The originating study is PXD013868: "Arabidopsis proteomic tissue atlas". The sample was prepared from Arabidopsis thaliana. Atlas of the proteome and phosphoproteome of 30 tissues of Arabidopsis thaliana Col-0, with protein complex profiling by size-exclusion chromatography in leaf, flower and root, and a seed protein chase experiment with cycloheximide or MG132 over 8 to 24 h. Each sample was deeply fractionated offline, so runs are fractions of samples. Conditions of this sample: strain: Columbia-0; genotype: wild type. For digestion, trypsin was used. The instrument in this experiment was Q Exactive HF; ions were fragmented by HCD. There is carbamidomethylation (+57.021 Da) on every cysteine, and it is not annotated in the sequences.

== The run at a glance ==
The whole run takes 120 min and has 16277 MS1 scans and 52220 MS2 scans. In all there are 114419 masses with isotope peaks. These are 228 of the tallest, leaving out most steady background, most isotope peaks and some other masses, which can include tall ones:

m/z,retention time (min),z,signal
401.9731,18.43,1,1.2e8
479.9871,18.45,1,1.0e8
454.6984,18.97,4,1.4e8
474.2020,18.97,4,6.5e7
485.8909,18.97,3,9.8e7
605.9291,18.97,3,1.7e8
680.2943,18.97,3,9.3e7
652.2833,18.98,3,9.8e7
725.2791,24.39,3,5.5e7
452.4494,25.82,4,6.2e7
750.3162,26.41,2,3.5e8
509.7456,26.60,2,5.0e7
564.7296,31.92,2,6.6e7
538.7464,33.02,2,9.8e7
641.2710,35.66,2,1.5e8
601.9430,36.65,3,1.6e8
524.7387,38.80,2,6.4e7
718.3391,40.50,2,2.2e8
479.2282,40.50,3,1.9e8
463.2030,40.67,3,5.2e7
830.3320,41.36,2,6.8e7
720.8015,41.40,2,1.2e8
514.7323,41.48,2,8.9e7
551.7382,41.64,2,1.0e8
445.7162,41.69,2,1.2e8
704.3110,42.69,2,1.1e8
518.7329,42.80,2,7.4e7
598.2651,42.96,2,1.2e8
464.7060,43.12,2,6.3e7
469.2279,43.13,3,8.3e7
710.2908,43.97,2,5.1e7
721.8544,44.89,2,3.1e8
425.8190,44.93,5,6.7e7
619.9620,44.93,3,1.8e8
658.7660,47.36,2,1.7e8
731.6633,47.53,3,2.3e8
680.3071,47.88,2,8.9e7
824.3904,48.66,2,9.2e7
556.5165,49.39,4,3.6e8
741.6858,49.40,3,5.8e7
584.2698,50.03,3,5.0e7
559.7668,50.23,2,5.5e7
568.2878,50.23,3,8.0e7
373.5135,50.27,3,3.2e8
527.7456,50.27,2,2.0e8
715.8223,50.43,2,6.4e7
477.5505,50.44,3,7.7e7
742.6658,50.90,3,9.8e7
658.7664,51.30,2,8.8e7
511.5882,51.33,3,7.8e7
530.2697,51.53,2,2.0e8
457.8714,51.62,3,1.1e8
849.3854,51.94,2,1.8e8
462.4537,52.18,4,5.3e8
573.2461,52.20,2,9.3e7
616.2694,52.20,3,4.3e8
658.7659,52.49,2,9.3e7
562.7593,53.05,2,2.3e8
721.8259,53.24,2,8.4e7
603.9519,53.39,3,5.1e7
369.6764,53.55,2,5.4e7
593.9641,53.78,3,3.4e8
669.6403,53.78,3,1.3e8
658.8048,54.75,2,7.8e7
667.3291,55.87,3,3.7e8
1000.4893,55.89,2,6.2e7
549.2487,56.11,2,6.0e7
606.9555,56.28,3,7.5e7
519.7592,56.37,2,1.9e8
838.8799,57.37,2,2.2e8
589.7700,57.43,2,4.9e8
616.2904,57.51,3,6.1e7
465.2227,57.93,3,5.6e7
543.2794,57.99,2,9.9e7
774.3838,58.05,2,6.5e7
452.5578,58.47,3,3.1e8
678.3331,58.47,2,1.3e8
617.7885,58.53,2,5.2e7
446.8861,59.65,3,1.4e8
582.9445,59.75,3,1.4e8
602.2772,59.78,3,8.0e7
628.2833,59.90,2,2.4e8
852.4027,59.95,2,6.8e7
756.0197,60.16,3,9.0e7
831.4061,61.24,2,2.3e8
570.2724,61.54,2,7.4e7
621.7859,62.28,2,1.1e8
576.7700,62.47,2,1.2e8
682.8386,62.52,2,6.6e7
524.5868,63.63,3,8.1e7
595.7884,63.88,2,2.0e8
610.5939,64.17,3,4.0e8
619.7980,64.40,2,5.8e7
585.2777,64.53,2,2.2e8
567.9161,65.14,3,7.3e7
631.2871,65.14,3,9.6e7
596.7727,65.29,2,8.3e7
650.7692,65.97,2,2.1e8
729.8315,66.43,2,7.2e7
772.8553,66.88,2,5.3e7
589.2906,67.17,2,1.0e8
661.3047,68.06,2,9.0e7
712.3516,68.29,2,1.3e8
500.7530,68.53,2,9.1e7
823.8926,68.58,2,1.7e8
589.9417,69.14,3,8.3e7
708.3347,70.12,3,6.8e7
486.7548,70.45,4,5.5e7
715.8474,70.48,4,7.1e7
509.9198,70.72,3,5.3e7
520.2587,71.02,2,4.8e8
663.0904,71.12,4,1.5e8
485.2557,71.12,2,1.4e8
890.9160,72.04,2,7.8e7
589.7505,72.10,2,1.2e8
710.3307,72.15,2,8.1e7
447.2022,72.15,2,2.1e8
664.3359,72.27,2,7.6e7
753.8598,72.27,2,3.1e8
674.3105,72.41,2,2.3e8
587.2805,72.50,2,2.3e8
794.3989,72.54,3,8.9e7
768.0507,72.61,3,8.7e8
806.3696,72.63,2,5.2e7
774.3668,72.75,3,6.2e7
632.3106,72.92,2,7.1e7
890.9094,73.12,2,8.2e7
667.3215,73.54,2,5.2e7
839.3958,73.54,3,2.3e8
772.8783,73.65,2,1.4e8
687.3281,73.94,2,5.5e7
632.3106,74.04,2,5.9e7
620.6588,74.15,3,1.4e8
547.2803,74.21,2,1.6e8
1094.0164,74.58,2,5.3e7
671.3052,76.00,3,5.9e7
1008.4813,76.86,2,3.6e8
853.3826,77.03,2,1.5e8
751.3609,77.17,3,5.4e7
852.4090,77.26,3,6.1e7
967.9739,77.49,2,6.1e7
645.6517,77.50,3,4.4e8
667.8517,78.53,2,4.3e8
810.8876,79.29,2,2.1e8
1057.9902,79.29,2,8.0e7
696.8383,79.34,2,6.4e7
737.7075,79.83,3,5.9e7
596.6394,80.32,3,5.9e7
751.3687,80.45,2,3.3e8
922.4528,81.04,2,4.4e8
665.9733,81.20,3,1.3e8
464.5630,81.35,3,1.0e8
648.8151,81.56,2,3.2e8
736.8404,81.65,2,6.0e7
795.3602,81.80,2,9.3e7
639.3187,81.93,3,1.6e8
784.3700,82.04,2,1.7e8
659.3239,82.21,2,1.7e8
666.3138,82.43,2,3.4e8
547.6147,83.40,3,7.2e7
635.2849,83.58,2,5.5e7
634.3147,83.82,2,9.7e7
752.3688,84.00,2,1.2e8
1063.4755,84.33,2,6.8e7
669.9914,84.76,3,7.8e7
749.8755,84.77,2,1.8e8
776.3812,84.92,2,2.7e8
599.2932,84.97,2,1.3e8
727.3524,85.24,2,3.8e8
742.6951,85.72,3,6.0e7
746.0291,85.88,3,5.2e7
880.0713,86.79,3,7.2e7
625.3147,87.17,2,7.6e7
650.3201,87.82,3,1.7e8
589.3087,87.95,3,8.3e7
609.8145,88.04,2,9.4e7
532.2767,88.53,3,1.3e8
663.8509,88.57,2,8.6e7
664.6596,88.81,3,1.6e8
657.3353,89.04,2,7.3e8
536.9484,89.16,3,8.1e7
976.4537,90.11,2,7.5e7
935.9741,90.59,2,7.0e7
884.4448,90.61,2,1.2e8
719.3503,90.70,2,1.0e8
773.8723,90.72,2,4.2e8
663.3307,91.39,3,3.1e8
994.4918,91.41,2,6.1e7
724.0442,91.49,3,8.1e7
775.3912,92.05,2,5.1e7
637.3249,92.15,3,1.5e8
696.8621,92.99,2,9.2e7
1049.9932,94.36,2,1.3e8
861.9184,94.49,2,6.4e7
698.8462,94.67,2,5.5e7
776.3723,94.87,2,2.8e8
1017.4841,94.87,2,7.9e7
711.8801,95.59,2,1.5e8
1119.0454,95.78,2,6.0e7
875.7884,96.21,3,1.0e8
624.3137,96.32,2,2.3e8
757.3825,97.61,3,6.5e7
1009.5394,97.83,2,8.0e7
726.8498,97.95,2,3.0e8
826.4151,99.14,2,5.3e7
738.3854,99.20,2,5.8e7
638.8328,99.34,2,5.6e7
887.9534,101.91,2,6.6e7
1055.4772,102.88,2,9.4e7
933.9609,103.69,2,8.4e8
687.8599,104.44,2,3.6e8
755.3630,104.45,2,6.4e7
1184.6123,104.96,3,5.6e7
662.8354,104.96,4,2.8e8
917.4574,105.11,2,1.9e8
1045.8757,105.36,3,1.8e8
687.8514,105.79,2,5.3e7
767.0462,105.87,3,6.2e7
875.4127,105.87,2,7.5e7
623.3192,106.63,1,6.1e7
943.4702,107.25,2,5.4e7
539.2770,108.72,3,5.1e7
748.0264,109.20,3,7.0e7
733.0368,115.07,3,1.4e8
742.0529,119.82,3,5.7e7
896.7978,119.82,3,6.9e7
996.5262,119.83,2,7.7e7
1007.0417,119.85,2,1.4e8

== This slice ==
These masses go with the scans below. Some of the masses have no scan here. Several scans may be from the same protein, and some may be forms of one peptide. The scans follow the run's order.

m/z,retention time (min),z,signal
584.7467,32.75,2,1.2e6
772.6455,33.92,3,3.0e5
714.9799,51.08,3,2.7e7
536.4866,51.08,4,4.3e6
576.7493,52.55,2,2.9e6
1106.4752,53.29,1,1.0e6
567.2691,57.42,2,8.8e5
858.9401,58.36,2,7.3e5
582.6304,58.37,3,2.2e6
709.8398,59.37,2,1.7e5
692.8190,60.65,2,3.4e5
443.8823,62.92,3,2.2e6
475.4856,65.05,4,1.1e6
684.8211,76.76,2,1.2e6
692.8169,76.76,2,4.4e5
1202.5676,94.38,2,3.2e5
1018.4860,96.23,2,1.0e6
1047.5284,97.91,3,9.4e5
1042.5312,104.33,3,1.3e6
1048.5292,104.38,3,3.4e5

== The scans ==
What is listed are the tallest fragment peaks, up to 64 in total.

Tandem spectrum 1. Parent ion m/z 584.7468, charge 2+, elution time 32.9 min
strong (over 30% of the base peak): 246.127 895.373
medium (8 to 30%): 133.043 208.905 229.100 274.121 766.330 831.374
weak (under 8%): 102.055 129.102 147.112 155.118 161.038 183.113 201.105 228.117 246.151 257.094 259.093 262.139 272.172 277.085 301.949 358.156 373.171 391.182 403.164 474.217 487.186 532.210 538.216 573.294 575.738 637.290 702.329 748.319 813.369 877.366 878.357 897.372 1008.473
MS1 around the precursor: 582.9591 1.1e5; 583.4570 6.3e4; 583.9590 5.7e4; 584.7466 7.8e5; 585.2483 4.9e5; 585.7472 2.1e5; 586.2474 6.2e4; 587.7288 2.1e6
First choice: CIEEVM[Oxidation]EDK
Estimated confidence: 99%
Fragment matches: a2 (246.13), y7 (895.37), y7-CH4SO (831.37), b2 (274.12), a1 (133.04), y6 (766.33), y5 (637.29), y2 (262.14), y4 (538.22), y7-H2O (877.37), b3 (403.16), y3 (391.18), y6-CH4SO (702.33), y1 (147.11), y4-CH4SO (474.22), y1-H2O (129.10), imm E (102.06), y3-H2O (373.17), b4 (532.21), EE internal (259.09), precursor-H2O++ (575.74), M[Oxidation]E internal (277.09), y6-H2O (748.32)

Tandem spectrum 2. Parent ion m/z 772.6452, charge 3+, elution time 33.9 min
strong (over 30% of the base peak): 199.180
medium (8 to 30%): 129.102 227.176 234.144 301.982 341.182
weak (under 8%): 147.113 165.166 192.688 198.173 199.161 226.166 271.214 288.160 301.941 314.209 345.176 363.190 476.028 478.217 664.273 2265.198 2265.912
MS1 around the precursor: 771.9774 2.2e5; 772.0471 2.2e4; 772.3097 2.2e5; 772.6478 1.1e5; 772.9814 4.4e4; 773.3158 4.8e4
First choice: no reliable match

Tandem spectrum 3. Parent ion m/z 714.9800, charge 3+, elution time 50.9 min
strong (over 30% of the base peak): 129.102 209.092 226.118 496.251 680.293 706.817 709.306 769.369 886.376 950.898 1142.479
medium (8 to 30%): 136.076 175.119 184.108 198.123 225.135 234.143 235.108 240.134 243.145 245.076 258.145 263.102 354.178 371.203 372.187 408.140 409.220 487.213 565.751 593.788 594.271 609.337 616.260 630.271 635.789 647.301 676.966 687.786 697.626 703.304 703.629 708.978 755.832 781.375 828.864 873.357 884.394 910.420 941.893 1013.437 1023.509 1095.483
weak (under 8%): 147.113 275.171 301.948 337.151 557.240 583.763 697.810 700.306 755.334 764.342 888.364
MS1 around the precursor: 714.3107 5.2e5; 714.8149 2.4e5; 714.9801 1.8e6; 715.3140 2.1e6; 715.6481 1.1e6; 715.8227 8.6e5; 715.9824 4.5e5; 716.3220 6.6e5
First choice: NKEDEQEKEEDCISSFR
Estimated confidence: 99%
Fragment matches: y15++ (950.90), y4 (496.25), precursor-NH3+++ (709.31), b2-NH3 (226.12), y14++ (886.38), y6 (769.37), y9 (1142.48), b2 (243.15), y8 (1013.44), b3 (372.19), b4-H2O++ (235.11), y7 (884.39), y5 (609.34), y15-H2O++ (941.89), b11++ (687.79), y16+++ (676.97), y13++ (828.86), precursor-H2O+++ (708.98), y10++ (635.79), y3 (409.22), b4 (487.21), y1 (175.12), KE-H2O internal (240.13), b7 (873.36), b10++ (630.27), b9++ (565.75), b3-H2O (354.18), b5 (616.26), y12-NH3++ (755.83), b2-H2O (225.14), KE internal (258.15), y11++ (700.31), y12-H2O++ (755.33), y12++ (764.34), b9-NH3++ (557.24)
Probably mixed in: EDYLECLHHSK (2+, m/z 715.82): y1 (147.11), y2 (234.14), b2 (245.08), y3 (371.20), b3 (408.14), y6 (781.38), y7 (910.42), y8 (1023.51)

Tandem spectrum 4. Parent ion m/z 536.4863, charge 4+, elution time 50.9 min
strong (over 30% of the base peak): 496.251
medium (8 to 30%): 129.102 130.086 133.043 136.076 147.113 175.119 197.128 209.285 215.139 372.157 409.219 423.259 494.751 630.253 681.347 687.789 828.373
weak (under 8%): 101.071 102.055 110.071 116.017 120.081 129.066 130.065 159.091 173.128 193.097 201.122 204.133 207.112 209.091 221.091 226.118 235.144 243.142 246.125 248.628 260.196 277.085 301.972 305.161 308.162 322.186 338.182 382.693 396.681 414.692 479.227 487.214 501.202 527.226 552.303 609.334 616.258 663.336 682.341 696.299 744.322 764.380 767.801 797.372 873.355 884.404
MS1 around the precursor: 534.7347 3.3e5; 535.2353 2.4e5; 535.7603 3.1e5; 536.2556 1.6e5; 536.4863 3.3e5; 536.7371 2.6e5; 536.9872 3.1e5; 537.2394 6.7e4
Same neutral mass as scan 3, at another charge and at about the same time. The peaks in common include that scan's b5, b7, b11++, y1, y3, y4, y5 and y7.
First choice: NKEDEQEKEEDCISSFR
Estimated confidence: 98%
Fragment matches: y4 (496.25), y3 (409.22), y1 (175.12), imm C(cam) (133.04), b11++ (687.79), y5 (609.33), y2 (322.19), b2 (243.14), imm F (120.08), b2-NH3 (226.12), imm E (102.06), y2-NH3 (305.16), b12++ (767.80), y4++ (248.63), b4 (487.21), y4-NH3 (479.23), b7 (873.36), y7 (884.40), b6 (744.32), imm Q (101.07), b5 (616.26)

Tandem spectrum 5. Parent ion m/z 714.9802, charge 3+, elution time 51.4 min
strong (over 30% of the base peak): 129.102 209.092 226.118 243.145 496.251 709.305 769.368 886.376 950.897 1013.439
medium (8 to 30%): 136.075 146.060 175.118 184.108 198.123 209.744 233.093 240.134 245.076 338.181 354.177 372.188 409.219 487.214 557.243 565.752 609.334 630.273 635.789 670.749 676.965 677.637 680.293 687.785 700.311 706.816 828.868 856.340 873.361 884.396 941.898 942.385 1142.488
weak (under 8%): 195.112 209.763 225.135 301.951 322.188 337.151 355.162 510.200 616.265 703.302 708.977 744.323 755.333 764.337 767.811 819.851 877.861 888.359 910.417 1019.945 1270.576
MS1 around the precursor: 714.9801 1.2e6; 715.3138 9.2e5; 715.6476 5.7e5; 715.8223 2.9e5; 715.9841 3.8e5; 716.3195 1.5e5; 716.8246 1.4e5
Same precursor as scan 3. Shared peaks include that scan's y9, y10++, y11++, y12++, y13++, y14++, y15++ and y16+++.
First choice: NKEDEQEKEEDCISSFR
Estimated confidence: 99%
Fragment matches: y15++ (950.90), y4 (496.25), b2-NH3 (226.12), y6 (769.37), precursor-NH3+++ (709.31), y14++ (886.38), b2 (243.15), y8 (1013.44), y7 (884.40), y9 (1142.49), y5 (609.33), b3 (372.19), y15-H2O++ (941.90), b11++ (687.79), y13++ (828.87), b4 (487.21), y1 (175.12), y16+++ (676.97), y15-NH3++ (942.39), b7 (873.36), b10++ (630.27), y3 (409.22), y10++ (635.79), b3-H2O (354.18), ED internal (245.08), b9++ (565.75), y11++ (700.31), b9-NH3++ (557.24), b7-NH3 (856.34), y10 (1270.58), b5 (616.27), b2-H2O (225.14), y12-H2O++ (755.33), precursor-H2O+++ (708.98), y14-NH3++ (877.86), y2 (322.19), y12++ (764.34), b6 (744.32), b12++ (767.81), y13-H2O++ (819.85), b3-NH3 (355.16)

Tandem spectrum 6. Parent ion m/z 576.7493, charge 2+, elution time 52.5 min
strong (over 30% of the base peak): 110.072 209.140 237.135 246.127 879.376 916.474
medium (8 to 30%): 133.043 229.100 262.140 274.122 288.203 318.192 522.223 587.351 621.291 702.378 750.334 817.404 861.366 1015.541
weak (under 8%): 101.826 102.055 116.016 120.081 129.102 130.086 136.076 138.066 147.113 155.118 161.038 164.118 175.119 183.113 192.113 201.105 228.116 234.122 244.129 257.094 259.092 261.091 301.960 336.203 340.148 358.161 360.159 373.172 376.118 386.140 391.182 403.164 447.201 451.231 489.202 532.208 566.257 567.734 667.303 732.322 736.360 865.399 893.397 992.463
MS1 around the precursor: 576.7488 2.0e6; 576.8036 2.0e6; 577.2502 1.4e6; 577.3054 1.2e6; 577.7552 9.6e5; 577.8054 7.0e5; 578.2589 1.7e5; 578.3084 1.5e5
Compared with scan 1, this peptide measures about 16.00 Da lighter. Recurring here: that scan's b2, b3, b4, y1, y2 and y3. Moved by the same mass: scan 1's y4 to 522.22, y5 to 621.29, y6 to 750.33, y7 to 879.38.
First choice: CIEEVMEDK
Estimated confidence: 99%
Fragment matches: a2 (246.13), y7 (879.38), b2 (274.12), y4 (522.22), y2 (262.14), y6 (750.33), a1 (133.04), y5 (621.29), y7-H2O (861.37), y3-H2O (373.17), y3 (391.18), b3 (403.16), y1 (147.11), EEV internal (358.16), y8 (992.46), y1-H2O (129.10), b4 (532.21), EE internal (259.09), MED internal (376.12), ME internal (261.09), EEV-H2O internal (340.15), y1-NH3 (130.09), imm E (102.06), EEVM internal (489.20), y6-H2O (732.32), y2-H2O (244.13), EVM internal (360.16)
Probably mixed in: HVVDDGLELR (2+, m/z 576.80): y1 (175.12), b2 (237.14), y2 (288.20), b3 (336.20), b4 (451.23), b5 (566.26), y5 (587.35), y6 (702.38), b7 (736.36), y7 (817.40), b8 (865.40), y8 (916.47), y9 (1015.54)

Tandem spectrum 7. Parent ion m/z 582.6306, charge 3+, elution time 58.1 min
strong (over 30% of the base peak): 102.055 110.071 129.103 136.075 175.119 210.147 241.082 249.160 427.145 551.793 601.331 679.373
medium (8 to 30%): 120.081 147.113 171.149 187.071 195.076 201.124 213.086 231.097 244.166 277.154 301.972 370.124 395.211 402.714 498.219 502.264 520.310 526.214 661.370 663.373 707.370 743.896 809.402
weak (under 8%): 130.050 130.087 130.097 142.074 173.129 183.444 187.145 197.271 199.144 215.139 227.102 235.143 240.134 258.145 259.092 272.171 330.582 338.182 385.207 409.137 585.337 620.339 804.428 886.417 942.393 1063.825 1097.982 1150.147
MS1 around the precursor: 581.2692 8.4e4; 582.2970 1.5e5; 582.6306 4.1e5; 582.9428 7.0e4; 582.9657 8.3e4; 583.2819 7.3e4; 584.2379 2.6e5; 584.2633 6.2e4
First choice: EEEGVVVVDSEEIRR isolated at M+1
Estimated confidence: 99%
Fragment matches: y10++ (601.33), b2-H2O (241.08), b4-H2O (427.15), y1 (175.12), y12++ (679.37), a1 (102.06), y9++ (551.79), EG internal (187.07), y6++ (395.21), a2 (231.10), y8++ (502.26), y13++ (743.90), b5-H2O (526.21), VV-CO internal (171.15), b3-H2O (370.12), VV internal (199.14), b2 (259.09), EGVV internal (385.21)

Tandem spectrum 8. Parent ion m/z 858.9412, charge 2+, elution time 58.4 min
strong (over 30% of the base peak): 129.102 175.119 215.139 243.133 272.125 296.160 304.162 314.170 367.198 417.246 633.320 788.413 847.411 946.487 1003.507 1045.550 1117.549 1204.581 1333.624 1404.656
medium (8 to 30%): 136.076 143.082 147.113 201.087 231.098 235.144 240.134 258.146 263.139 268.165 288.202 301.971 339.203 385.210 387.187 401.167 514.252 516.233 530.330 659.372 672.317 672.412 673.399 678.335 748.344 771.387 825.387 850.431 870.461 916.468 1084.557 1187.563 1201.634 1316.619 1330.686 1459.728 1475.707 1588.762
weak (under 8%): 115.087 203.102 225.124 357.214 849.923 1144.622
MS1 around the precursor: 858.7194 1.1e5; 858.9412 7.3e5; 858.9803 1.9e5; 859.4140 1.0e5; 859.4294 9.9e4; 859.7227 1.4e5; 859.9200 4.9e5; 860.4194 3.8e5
First choice: KEEEGVVVVDSEEIR
Estimated confidence: 90%
Fragment matches: y3 (417.25), y9 (1045.55), y8 (946.49), y1 (175.12), y7 (847.41), y5 (633.32), b2-H2O (240.13), b7 (771.39), b6 (672.32), y2 (288.20), y11 (1201.63), y6 (748.34), y13 (1459.73), b4 (516.23), b2 (258.15), precursor-NH3++ (850.43), b10 (1084.56), b8 (870.46), b3 (387.19), y12 (1330.69), y14 (1588.76), precursor-H2O++ (849.92), y10 (1144.62)
Probably mixed in: EIAAESNSQEEILER (2+, m/z 859.41): b2 (243.13), y2 (304.16), b3 (314.17), b4 (385.21), b5 (514.25), y4 (530.33), y5 (659.37), y6 (788.41), y7 (916.47), y8 (1003.51), y9 (1117.55), y10 (1204.58), y11 (1333.62), y12 (1404.66)

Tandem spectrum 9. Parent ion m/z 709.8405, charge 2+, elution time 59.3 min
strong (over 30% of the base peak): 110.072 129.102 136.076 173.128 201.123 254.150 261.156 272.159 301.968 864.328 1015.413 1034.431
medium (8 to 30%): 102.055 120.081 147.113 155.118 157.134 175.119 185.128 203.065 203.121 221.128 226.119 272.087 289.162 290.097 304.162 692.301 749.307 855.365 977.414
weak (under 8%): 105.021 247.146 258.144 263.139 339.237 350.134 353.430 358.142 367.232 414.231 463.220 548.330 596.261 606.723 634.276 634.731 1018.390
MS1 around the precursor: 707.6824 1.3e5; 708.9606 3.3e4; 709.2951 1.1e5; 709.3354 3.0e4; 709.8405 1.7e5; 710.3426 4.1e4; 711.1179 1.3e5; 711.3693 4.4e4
First choice: LASIGLDN[Deamidated]TEDNR
Estimated confidence: 98%
Fragment matches: y9 (1034.43), b3 (272.16), b3-H2O (254.15), y7 (864.33), b2 (185.13), y2 (289.16), y8 (977.41), y1 (175.12), y6 (749.31), imm E (102.06), a2 (157.13), SIG internal (258.14), y5 (634.28), b4-H2O (367.23)

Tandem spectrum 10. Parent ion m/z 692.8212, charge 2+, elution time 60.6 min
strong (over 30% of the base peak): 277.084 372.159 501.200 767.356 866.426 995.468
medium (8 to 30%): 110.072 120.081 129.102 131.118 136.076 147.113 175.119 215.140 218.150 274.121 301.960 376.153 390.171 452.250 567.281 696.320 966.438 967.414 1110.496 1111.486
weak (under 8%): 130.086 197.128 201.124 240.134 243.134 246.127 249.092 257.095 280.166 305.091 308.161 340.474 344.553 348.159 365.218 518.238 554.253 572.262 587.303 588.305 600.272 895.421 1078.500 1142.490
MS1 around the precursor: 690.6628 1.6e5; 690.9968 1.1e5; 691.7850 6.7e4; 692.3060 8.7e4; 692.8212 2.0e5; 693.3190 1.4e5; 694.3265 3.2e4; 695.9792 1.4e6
First choice: ELM[Oxidation]EVAEDSFAK
Estimated confidence: 99%
Fragment matches: y7 (767.36), b3-H2O (372.16), b4-H2O (501.20), y9 (995.47), M[Oxidation]E internal (277.08), y8 (866.43), a2 (215.14), imm F (120.08), y6 (696.32), y4 (452.25), y1-H2O (129.10), b3 (390.17), y2 (218.15), y1 (147.11), y5 (567.28), M[Oxidation]EV internal (376.15), b5-H2O (600.27), y3 (365.22), b2 (243.13), y10-CH4SO (1078.50), M[Oxidation]E-CO internal (249.09), y1-NH3 (130.09), y2-NH3 (201.12)

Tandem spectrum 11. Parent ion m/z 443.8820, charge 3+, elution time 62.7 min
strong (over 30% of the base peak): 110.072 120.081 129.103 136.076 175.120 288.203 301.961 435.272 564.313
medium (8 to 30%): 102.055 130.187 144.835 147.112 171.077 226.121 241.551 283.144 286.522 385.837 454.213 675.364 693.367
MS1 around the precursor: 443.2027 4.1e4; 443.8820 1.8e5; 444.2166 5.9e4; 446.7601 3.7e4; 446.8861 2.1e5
First choice: TDKEYEEFLR
Estimated confidence: 99%
Fragment matches: imm Y (136.08), imm F (120.08), y3 (435.27), y4 (564.31), y1 (175.12), y2 (288.20), imm E (102.06), y5 (693.37)

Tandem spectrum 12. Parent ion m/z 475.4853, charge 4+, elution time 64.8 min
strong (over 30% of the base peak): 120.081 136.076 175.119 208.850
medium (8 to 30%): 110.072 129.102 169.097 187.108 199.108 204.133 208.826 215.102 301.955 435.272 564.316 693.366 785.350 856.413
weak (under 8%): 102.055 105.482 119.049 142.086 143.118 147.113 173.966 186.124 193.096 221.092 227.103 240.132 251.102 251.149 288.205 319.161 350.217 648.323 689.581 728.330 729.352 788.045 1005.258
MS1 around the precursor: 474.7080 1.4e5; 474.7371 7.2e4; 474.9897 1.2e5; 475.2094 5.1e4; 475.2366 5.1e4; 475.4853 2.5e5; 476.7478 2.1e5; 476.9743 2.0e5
First choice: VDPEKTDKEYEEFLR isolated at M+1
Estimated confidence: 99%
Fragment matches: imm Y (136.08), imm F (120.08), y1 (175.12), a2 (187.11), b2 (215.10), y4 (564.32), PE-CO internal (199.11), y6 (856.41), y3 (435.27), y5 (693.37), y2 (288.21), imm E (102.06), PE internal (227.10)

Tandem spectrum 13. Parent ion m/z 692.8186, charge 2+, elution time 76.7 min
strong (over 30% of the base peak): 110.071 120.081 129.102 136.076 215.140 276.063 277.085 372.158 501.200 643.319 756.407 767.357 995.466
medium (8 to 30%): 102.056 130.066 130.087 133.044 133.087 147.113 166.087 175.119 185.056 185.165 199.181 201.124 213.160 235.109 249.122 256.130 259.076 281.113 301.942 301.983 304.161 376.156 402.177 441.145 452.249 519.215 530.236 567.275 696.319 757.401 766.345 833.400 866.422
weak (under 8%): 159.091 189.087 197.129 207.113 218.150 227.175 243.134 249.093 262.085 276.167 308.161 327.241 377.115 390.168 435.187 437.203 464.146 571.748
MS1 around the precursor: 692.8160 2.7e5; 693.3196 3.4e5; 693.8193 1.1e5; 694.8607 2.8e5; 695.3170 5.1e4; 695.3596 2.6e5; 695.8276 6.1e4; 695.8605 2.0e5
Same precursor as scan 10, but 16 min later. Shared peaks include that scan's y1, y2, y4, y5, y6, y7, y8 and y9.
First choice: ELM[Oxidation]EVAEDSFAK
Estimated confidence: 99%
Fragment matches: y7 (767.36), imm F (120.08), b3-H2O (372.16), y1-H2O (129.10), b4-H2O (501.20), a2 (215.14), y9 (995.47), y1 (147.11), y8 (866.42), y6 (696.32), y2-NH3 (201.12), y4 (452.25), M[Oxidation]EV internal (376.16), y5 (567.28), y1-NH3 (130.09), a1 (102.06), b4 (519.22), b2 (243.13), y2 (218.15), y10++ (571.75), b3 (390.17)

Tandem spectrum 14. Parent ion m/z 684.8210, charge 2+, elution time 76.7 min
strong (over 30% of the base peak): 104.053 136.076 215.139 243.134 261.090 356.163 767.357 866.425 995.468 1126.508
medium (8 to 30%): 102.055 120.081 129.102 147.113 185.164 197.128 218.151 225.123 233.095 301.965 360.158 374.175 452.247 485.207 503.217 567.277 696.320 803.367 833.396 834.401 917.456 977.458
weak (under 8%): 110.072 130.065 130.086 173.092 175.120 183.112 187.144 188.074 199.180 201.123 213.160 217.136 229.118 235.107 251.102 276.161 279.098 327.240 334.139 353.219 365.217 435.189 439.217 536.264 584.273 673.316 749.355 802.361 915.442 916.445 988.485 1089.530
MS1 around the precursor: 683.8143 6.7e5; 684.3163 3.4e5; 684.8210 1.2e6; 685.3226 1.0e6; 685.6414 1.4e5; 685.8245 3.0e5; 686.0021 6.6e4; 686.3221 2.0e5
Against scan 13, this peptide measures about 16.00 Da lighter. The peaks in common include that scan's y1, y2, y4, y5, y6, y7, y8 and y9. Moved by the same mass: scan 13's b3 to 374.18, b4 to 503.22.
First choice: ELMEVAEDSFAK
Estimated confidence: 99%
Fragment matches: y7 (767.36), a2 (215.14), ME internal (261.09), y8 (866.43), b2 (243.13), y9 (995.47), b3-H2O (356.16), imm M (104.05), y10 (1126.51), y6 (696.32), b4-H2O (485.21), ME-CO internal (233.10), y5 (567.28), y4 (452.25), y1 (147.11), b3 (374.18), y1-H2O (129.10), b2-H2O (225.12), imm F (120.08), MEV internal (360.16), b4 (503.22), y2 (218.15), y9-H2O (977.46), a1 (102.06), y1-NH3 (130.09), y3 (365.22), SF internal (235.11), y2-NH3 (201.12), EV internal (229.12), b6 (673.32), b7 (802.36), b5-H2O (584.27)

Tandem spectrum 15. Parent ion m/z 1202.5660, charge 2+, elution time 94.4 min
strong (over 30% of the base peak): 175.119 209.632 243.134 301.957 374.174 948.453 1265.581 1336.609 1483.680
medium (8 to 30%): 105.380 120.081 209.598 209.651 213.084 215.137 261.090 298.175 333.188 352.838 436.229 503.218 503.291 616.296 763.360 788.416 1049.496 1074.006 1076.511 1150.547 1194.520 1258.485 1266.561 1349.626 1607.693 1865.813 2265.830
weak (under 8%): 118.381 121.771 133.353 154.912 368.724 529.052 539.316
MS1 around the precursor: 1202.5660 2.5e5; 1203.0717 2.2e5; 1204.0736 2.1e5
First choice: GLSPLAGSNEESWCQGLDGLASR
Estimated confidence: 85%
Not ruled out: something unlisted (confidence 15%)
Fragment matches: y1 (175.12), y20++ (1074.01), y3 (333.19), y10 (1076.51), y17 (1865.81), y5 (503.29), y12 (1349.63), y8 (788.42), y14 (1607.69), b6 (539.32)

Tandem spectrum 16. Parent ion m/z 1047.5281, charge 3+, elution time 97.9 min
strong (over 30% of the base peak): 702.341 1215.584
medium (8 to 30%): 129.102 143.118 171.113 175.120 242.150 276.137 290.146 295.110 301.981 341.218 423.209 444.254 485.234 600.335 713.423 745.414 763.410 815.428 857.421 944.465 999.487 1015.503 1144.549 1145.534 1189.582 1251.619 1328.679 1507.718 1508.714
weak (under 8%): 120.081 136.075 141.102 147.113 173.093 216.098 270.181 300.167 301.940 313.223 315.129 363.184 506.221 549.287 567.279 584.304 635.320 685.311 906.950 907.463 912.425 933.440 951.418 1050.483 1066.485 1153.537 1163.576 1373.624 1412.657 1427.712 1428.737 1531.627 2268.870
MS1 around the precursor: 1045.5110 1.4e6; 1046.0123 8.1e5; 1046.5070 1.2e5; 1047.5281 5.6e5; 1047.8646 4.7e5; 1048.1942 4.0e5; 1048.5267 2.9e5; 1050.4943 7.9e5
First choice: GLAVFM[Oxidation]KPPPPEFGGGDVIAEAEIPVTDDR
Estimated confidence: 99%
Fragment matches: y6 (702.34), y11 (1215.58), y10 (1144.55), y9 (1015.50), b3 (242.15), y12 (1328.68), y8 (944.47), y7 (815.43), b7-H2O (745.41), y1 (175.12), y2 (290.15), M[Oxidation]K internal (276.14), FM[Oxidation]K internal (423.21), b2 (171.11), b4 (341.22), y23++ (1189.58), a2 (143.12), b7 (763.41), FM[Oxidation] internal (295.11), b17++ (857.42), b6 (635.32), b18++ (906.95), b23++ (1163.58), a4 (313.22), y4 (506.22), imm F (120.08), y6-NH3 (685.31)

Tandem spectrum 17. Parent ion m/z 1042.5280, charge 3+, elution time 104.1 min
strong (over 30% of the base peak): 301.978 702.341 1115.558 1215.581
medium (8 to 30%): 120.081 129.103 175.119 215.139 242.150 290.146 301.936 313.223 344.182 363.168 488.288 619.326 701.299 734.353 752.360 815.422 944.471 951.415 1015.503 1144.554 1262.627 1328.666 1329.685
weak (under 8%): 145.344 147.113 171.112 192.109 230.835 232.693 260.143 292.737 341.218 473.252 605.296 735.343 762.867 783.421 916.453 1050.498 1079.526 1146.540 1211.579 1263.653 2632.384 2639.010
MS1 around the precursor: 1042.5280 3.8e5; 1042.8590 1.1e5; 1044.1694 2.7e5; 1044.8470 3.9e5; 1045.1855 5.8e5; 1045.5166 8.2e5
First choice: GLAVFMKPPPPEFGGGDVIAEAEIPVTDDR isolated at M+1
Estimated confidence: 99%
Fragment matches: y6 (702.34), y11 (1215.58), b3 (242.15), y7 (815.42), y9 (1015.50), y8 (944.47), imm F (120.08), y10 (1144.55), b6 (619.33), b5 (488.29), y2 (290.15), y12 (1328.67), y1 (175.12), a4 (313.22), b2 (171.11), MK internal (260.14), y5 (605.30), b4 (341.22)

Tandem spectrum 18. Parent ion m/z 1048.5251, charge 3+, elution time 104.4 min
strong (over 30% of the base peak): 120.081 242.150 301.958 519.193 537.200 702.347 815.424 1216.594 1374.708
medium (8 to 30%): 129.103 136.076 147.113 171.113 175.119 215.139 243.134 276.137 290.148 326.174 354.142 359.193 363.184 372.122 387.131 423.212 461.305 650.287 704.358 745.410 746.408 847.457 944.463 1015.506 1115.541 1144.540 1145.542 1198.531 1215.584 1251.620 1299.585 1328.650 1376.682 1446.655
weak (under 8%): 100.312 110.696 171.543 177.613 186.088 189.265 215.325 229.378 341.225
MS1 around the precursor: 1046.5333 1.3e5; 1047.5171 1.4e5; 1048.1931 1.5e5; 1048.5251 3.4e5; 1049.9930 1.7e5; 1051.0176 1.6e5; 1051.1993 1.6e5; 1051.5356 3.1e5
First choice: GLAVFM[Oxidation]KPPPPEFGGGDVIAEAEIPVTDDR isolated at M+3
Estimated confidence: 90%
Fragment matches: y6 (702.35), b3 (242.15), y7 (815.42), y11 13C (1216.59), imm F (120.08), y11 (1215.58), y10 13C (1145.54), y9 (1015.51), y2 (290.15), b7-H2O 13C (746.41), b7-H2O (745.41), y8 (944.46), y1 (175.12), y10 (1144.54), b2 (171.11)

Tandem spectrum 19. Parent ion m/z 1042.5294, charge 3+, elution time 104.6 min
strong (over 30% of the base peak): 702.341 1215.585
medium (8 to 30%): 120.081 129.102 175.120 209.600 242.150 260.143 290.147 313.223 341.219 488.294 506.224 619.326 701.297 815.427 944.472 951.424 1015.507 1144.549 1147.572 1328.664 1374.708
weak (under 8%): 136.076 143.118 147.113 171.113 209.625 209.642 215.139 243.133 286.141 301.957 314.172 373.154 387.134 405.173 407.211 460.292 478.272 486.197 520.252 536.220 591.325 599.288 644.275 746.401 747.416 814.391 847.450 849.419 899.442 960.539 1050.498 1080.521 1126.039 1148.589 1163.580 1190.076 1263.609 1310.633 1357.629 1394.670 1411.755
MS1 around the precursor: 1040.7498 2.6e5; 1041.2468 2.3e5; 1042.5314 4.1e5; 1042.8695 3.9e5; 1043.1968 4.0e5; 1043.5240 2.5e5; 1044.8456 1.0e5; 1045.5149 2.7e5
First choice: GLAVFMKPPPPEFGGGDVIAEAEIPVTDDR isolated at M+1
Estimated confidence: 99%
Fragment matches: y6 (702.34), y11 (1215.59), b3 (242.15), y9 (1015.51), y8 (944.47), y7 (815.43), y10 (1144.55), b6 (619.33), y12 (1328.66), y1 (175.12), b4 (341.22), y2 (290.15), a4 (313.22), imm F (120.08), MK internal (260.14), y4 (506.22), FMK internal (407.21), b7 (747.42), b2 (171.11), y3 (405.17), EI internal (243.13), EI-CO internal (215.14), a2 (143.12), y11-H2O++ (599.29), b17++ (849.42), b13 (1411.76), IAE internal (314.17)

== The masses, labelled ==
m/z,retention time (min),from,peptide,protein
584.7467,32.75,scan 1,CIEEVM[Oxidation]EDK,UGT75D1
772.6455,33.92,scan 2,not assigned,-
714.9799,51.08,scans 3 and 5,NKEDEQEKEEDCISSFR,UGT75D1
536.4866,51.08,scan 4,NKEDEQEKEEDCISSFR,UGT75D1
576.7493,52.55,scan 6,CIEEVMEDK,UGT75D1
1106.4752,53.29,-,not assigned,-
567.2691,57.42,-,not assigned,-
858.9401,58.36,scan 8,KEEEGVVVVDSEEIR,UGT75D1
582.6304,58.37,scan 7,EEEGVVVVDSEEIRR isolated at M+1,UGT75D1
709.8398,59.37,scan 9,LASIGLDN[Deamidated]TEDNR,FBA3
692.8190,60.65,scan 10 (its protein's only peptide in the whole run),ELM[Oxidation]EVAEDSFAK,At1g19710 (Q67Z55) (rests on one peptide)
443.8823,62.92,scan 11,TDKEYEEFLR,60S ribosomal export protein NMD3 (A0A7G2EB84)
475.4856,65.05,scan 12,VDPEKTDKEYEEFLR isolated at M+1,60S ribosomal export protein NMD3 (A0A7G2EB84)
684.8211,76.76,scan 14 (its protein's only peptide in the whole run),ELMEVAEDSFAK,At1g19710 (Q67Z55) (rests on one peptide)
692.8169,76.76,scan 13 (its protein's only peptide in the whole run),ELM[Oxidation]EVAEDSFAK,At1g19710 (Q67Z55) (rests on one peptide)
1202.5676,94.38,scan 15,GLSPLAGSNEESWCQGLDGLASR,FBA3
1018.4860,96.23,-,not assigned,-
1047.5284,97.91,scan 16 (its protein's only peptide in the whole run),GLAVFM[Oxidation]KPPPPEFGGGDVIAEAEIPVTDDR,DMP9 (rests on one peptide)
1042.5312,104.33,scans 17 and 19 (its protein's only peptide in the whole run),GLAVFMKPPPPEFGGGDVIAEAEIPVTDDR isolated at M+1,DMP9 (rests on one peptide)
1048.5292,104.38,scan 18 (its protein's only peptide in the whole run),GLAVFM[Oxidation]KPPPPEFGGGDVIAEAEIPVTDDR isolated at M+3,DMP9 (rests on one peptide)

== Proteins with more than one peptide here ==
- Scans 1, 3, 4, 5, 6, 7 and 8: 4 peptides of UDP-glycosyltransferase 75D1 (UGT75D1, O23406). These scans cover residues 321-337 and 413-437 of its 474 residues.
- Scans 9 and 15: 2 peptides of Fructose-bisphosphate aldolase 3, chloroplastic (FBA3, Q9ZU52). These scans cover residues 76-88 and 143-165 of its 391 residues.
- Scans 11 and 12: 2 peptides of 60S ribosomal export protein NMD3 (AT9943_LOCUS6298, A0A7G2EB84). These scans cover residues 559-573 of its 637 residues.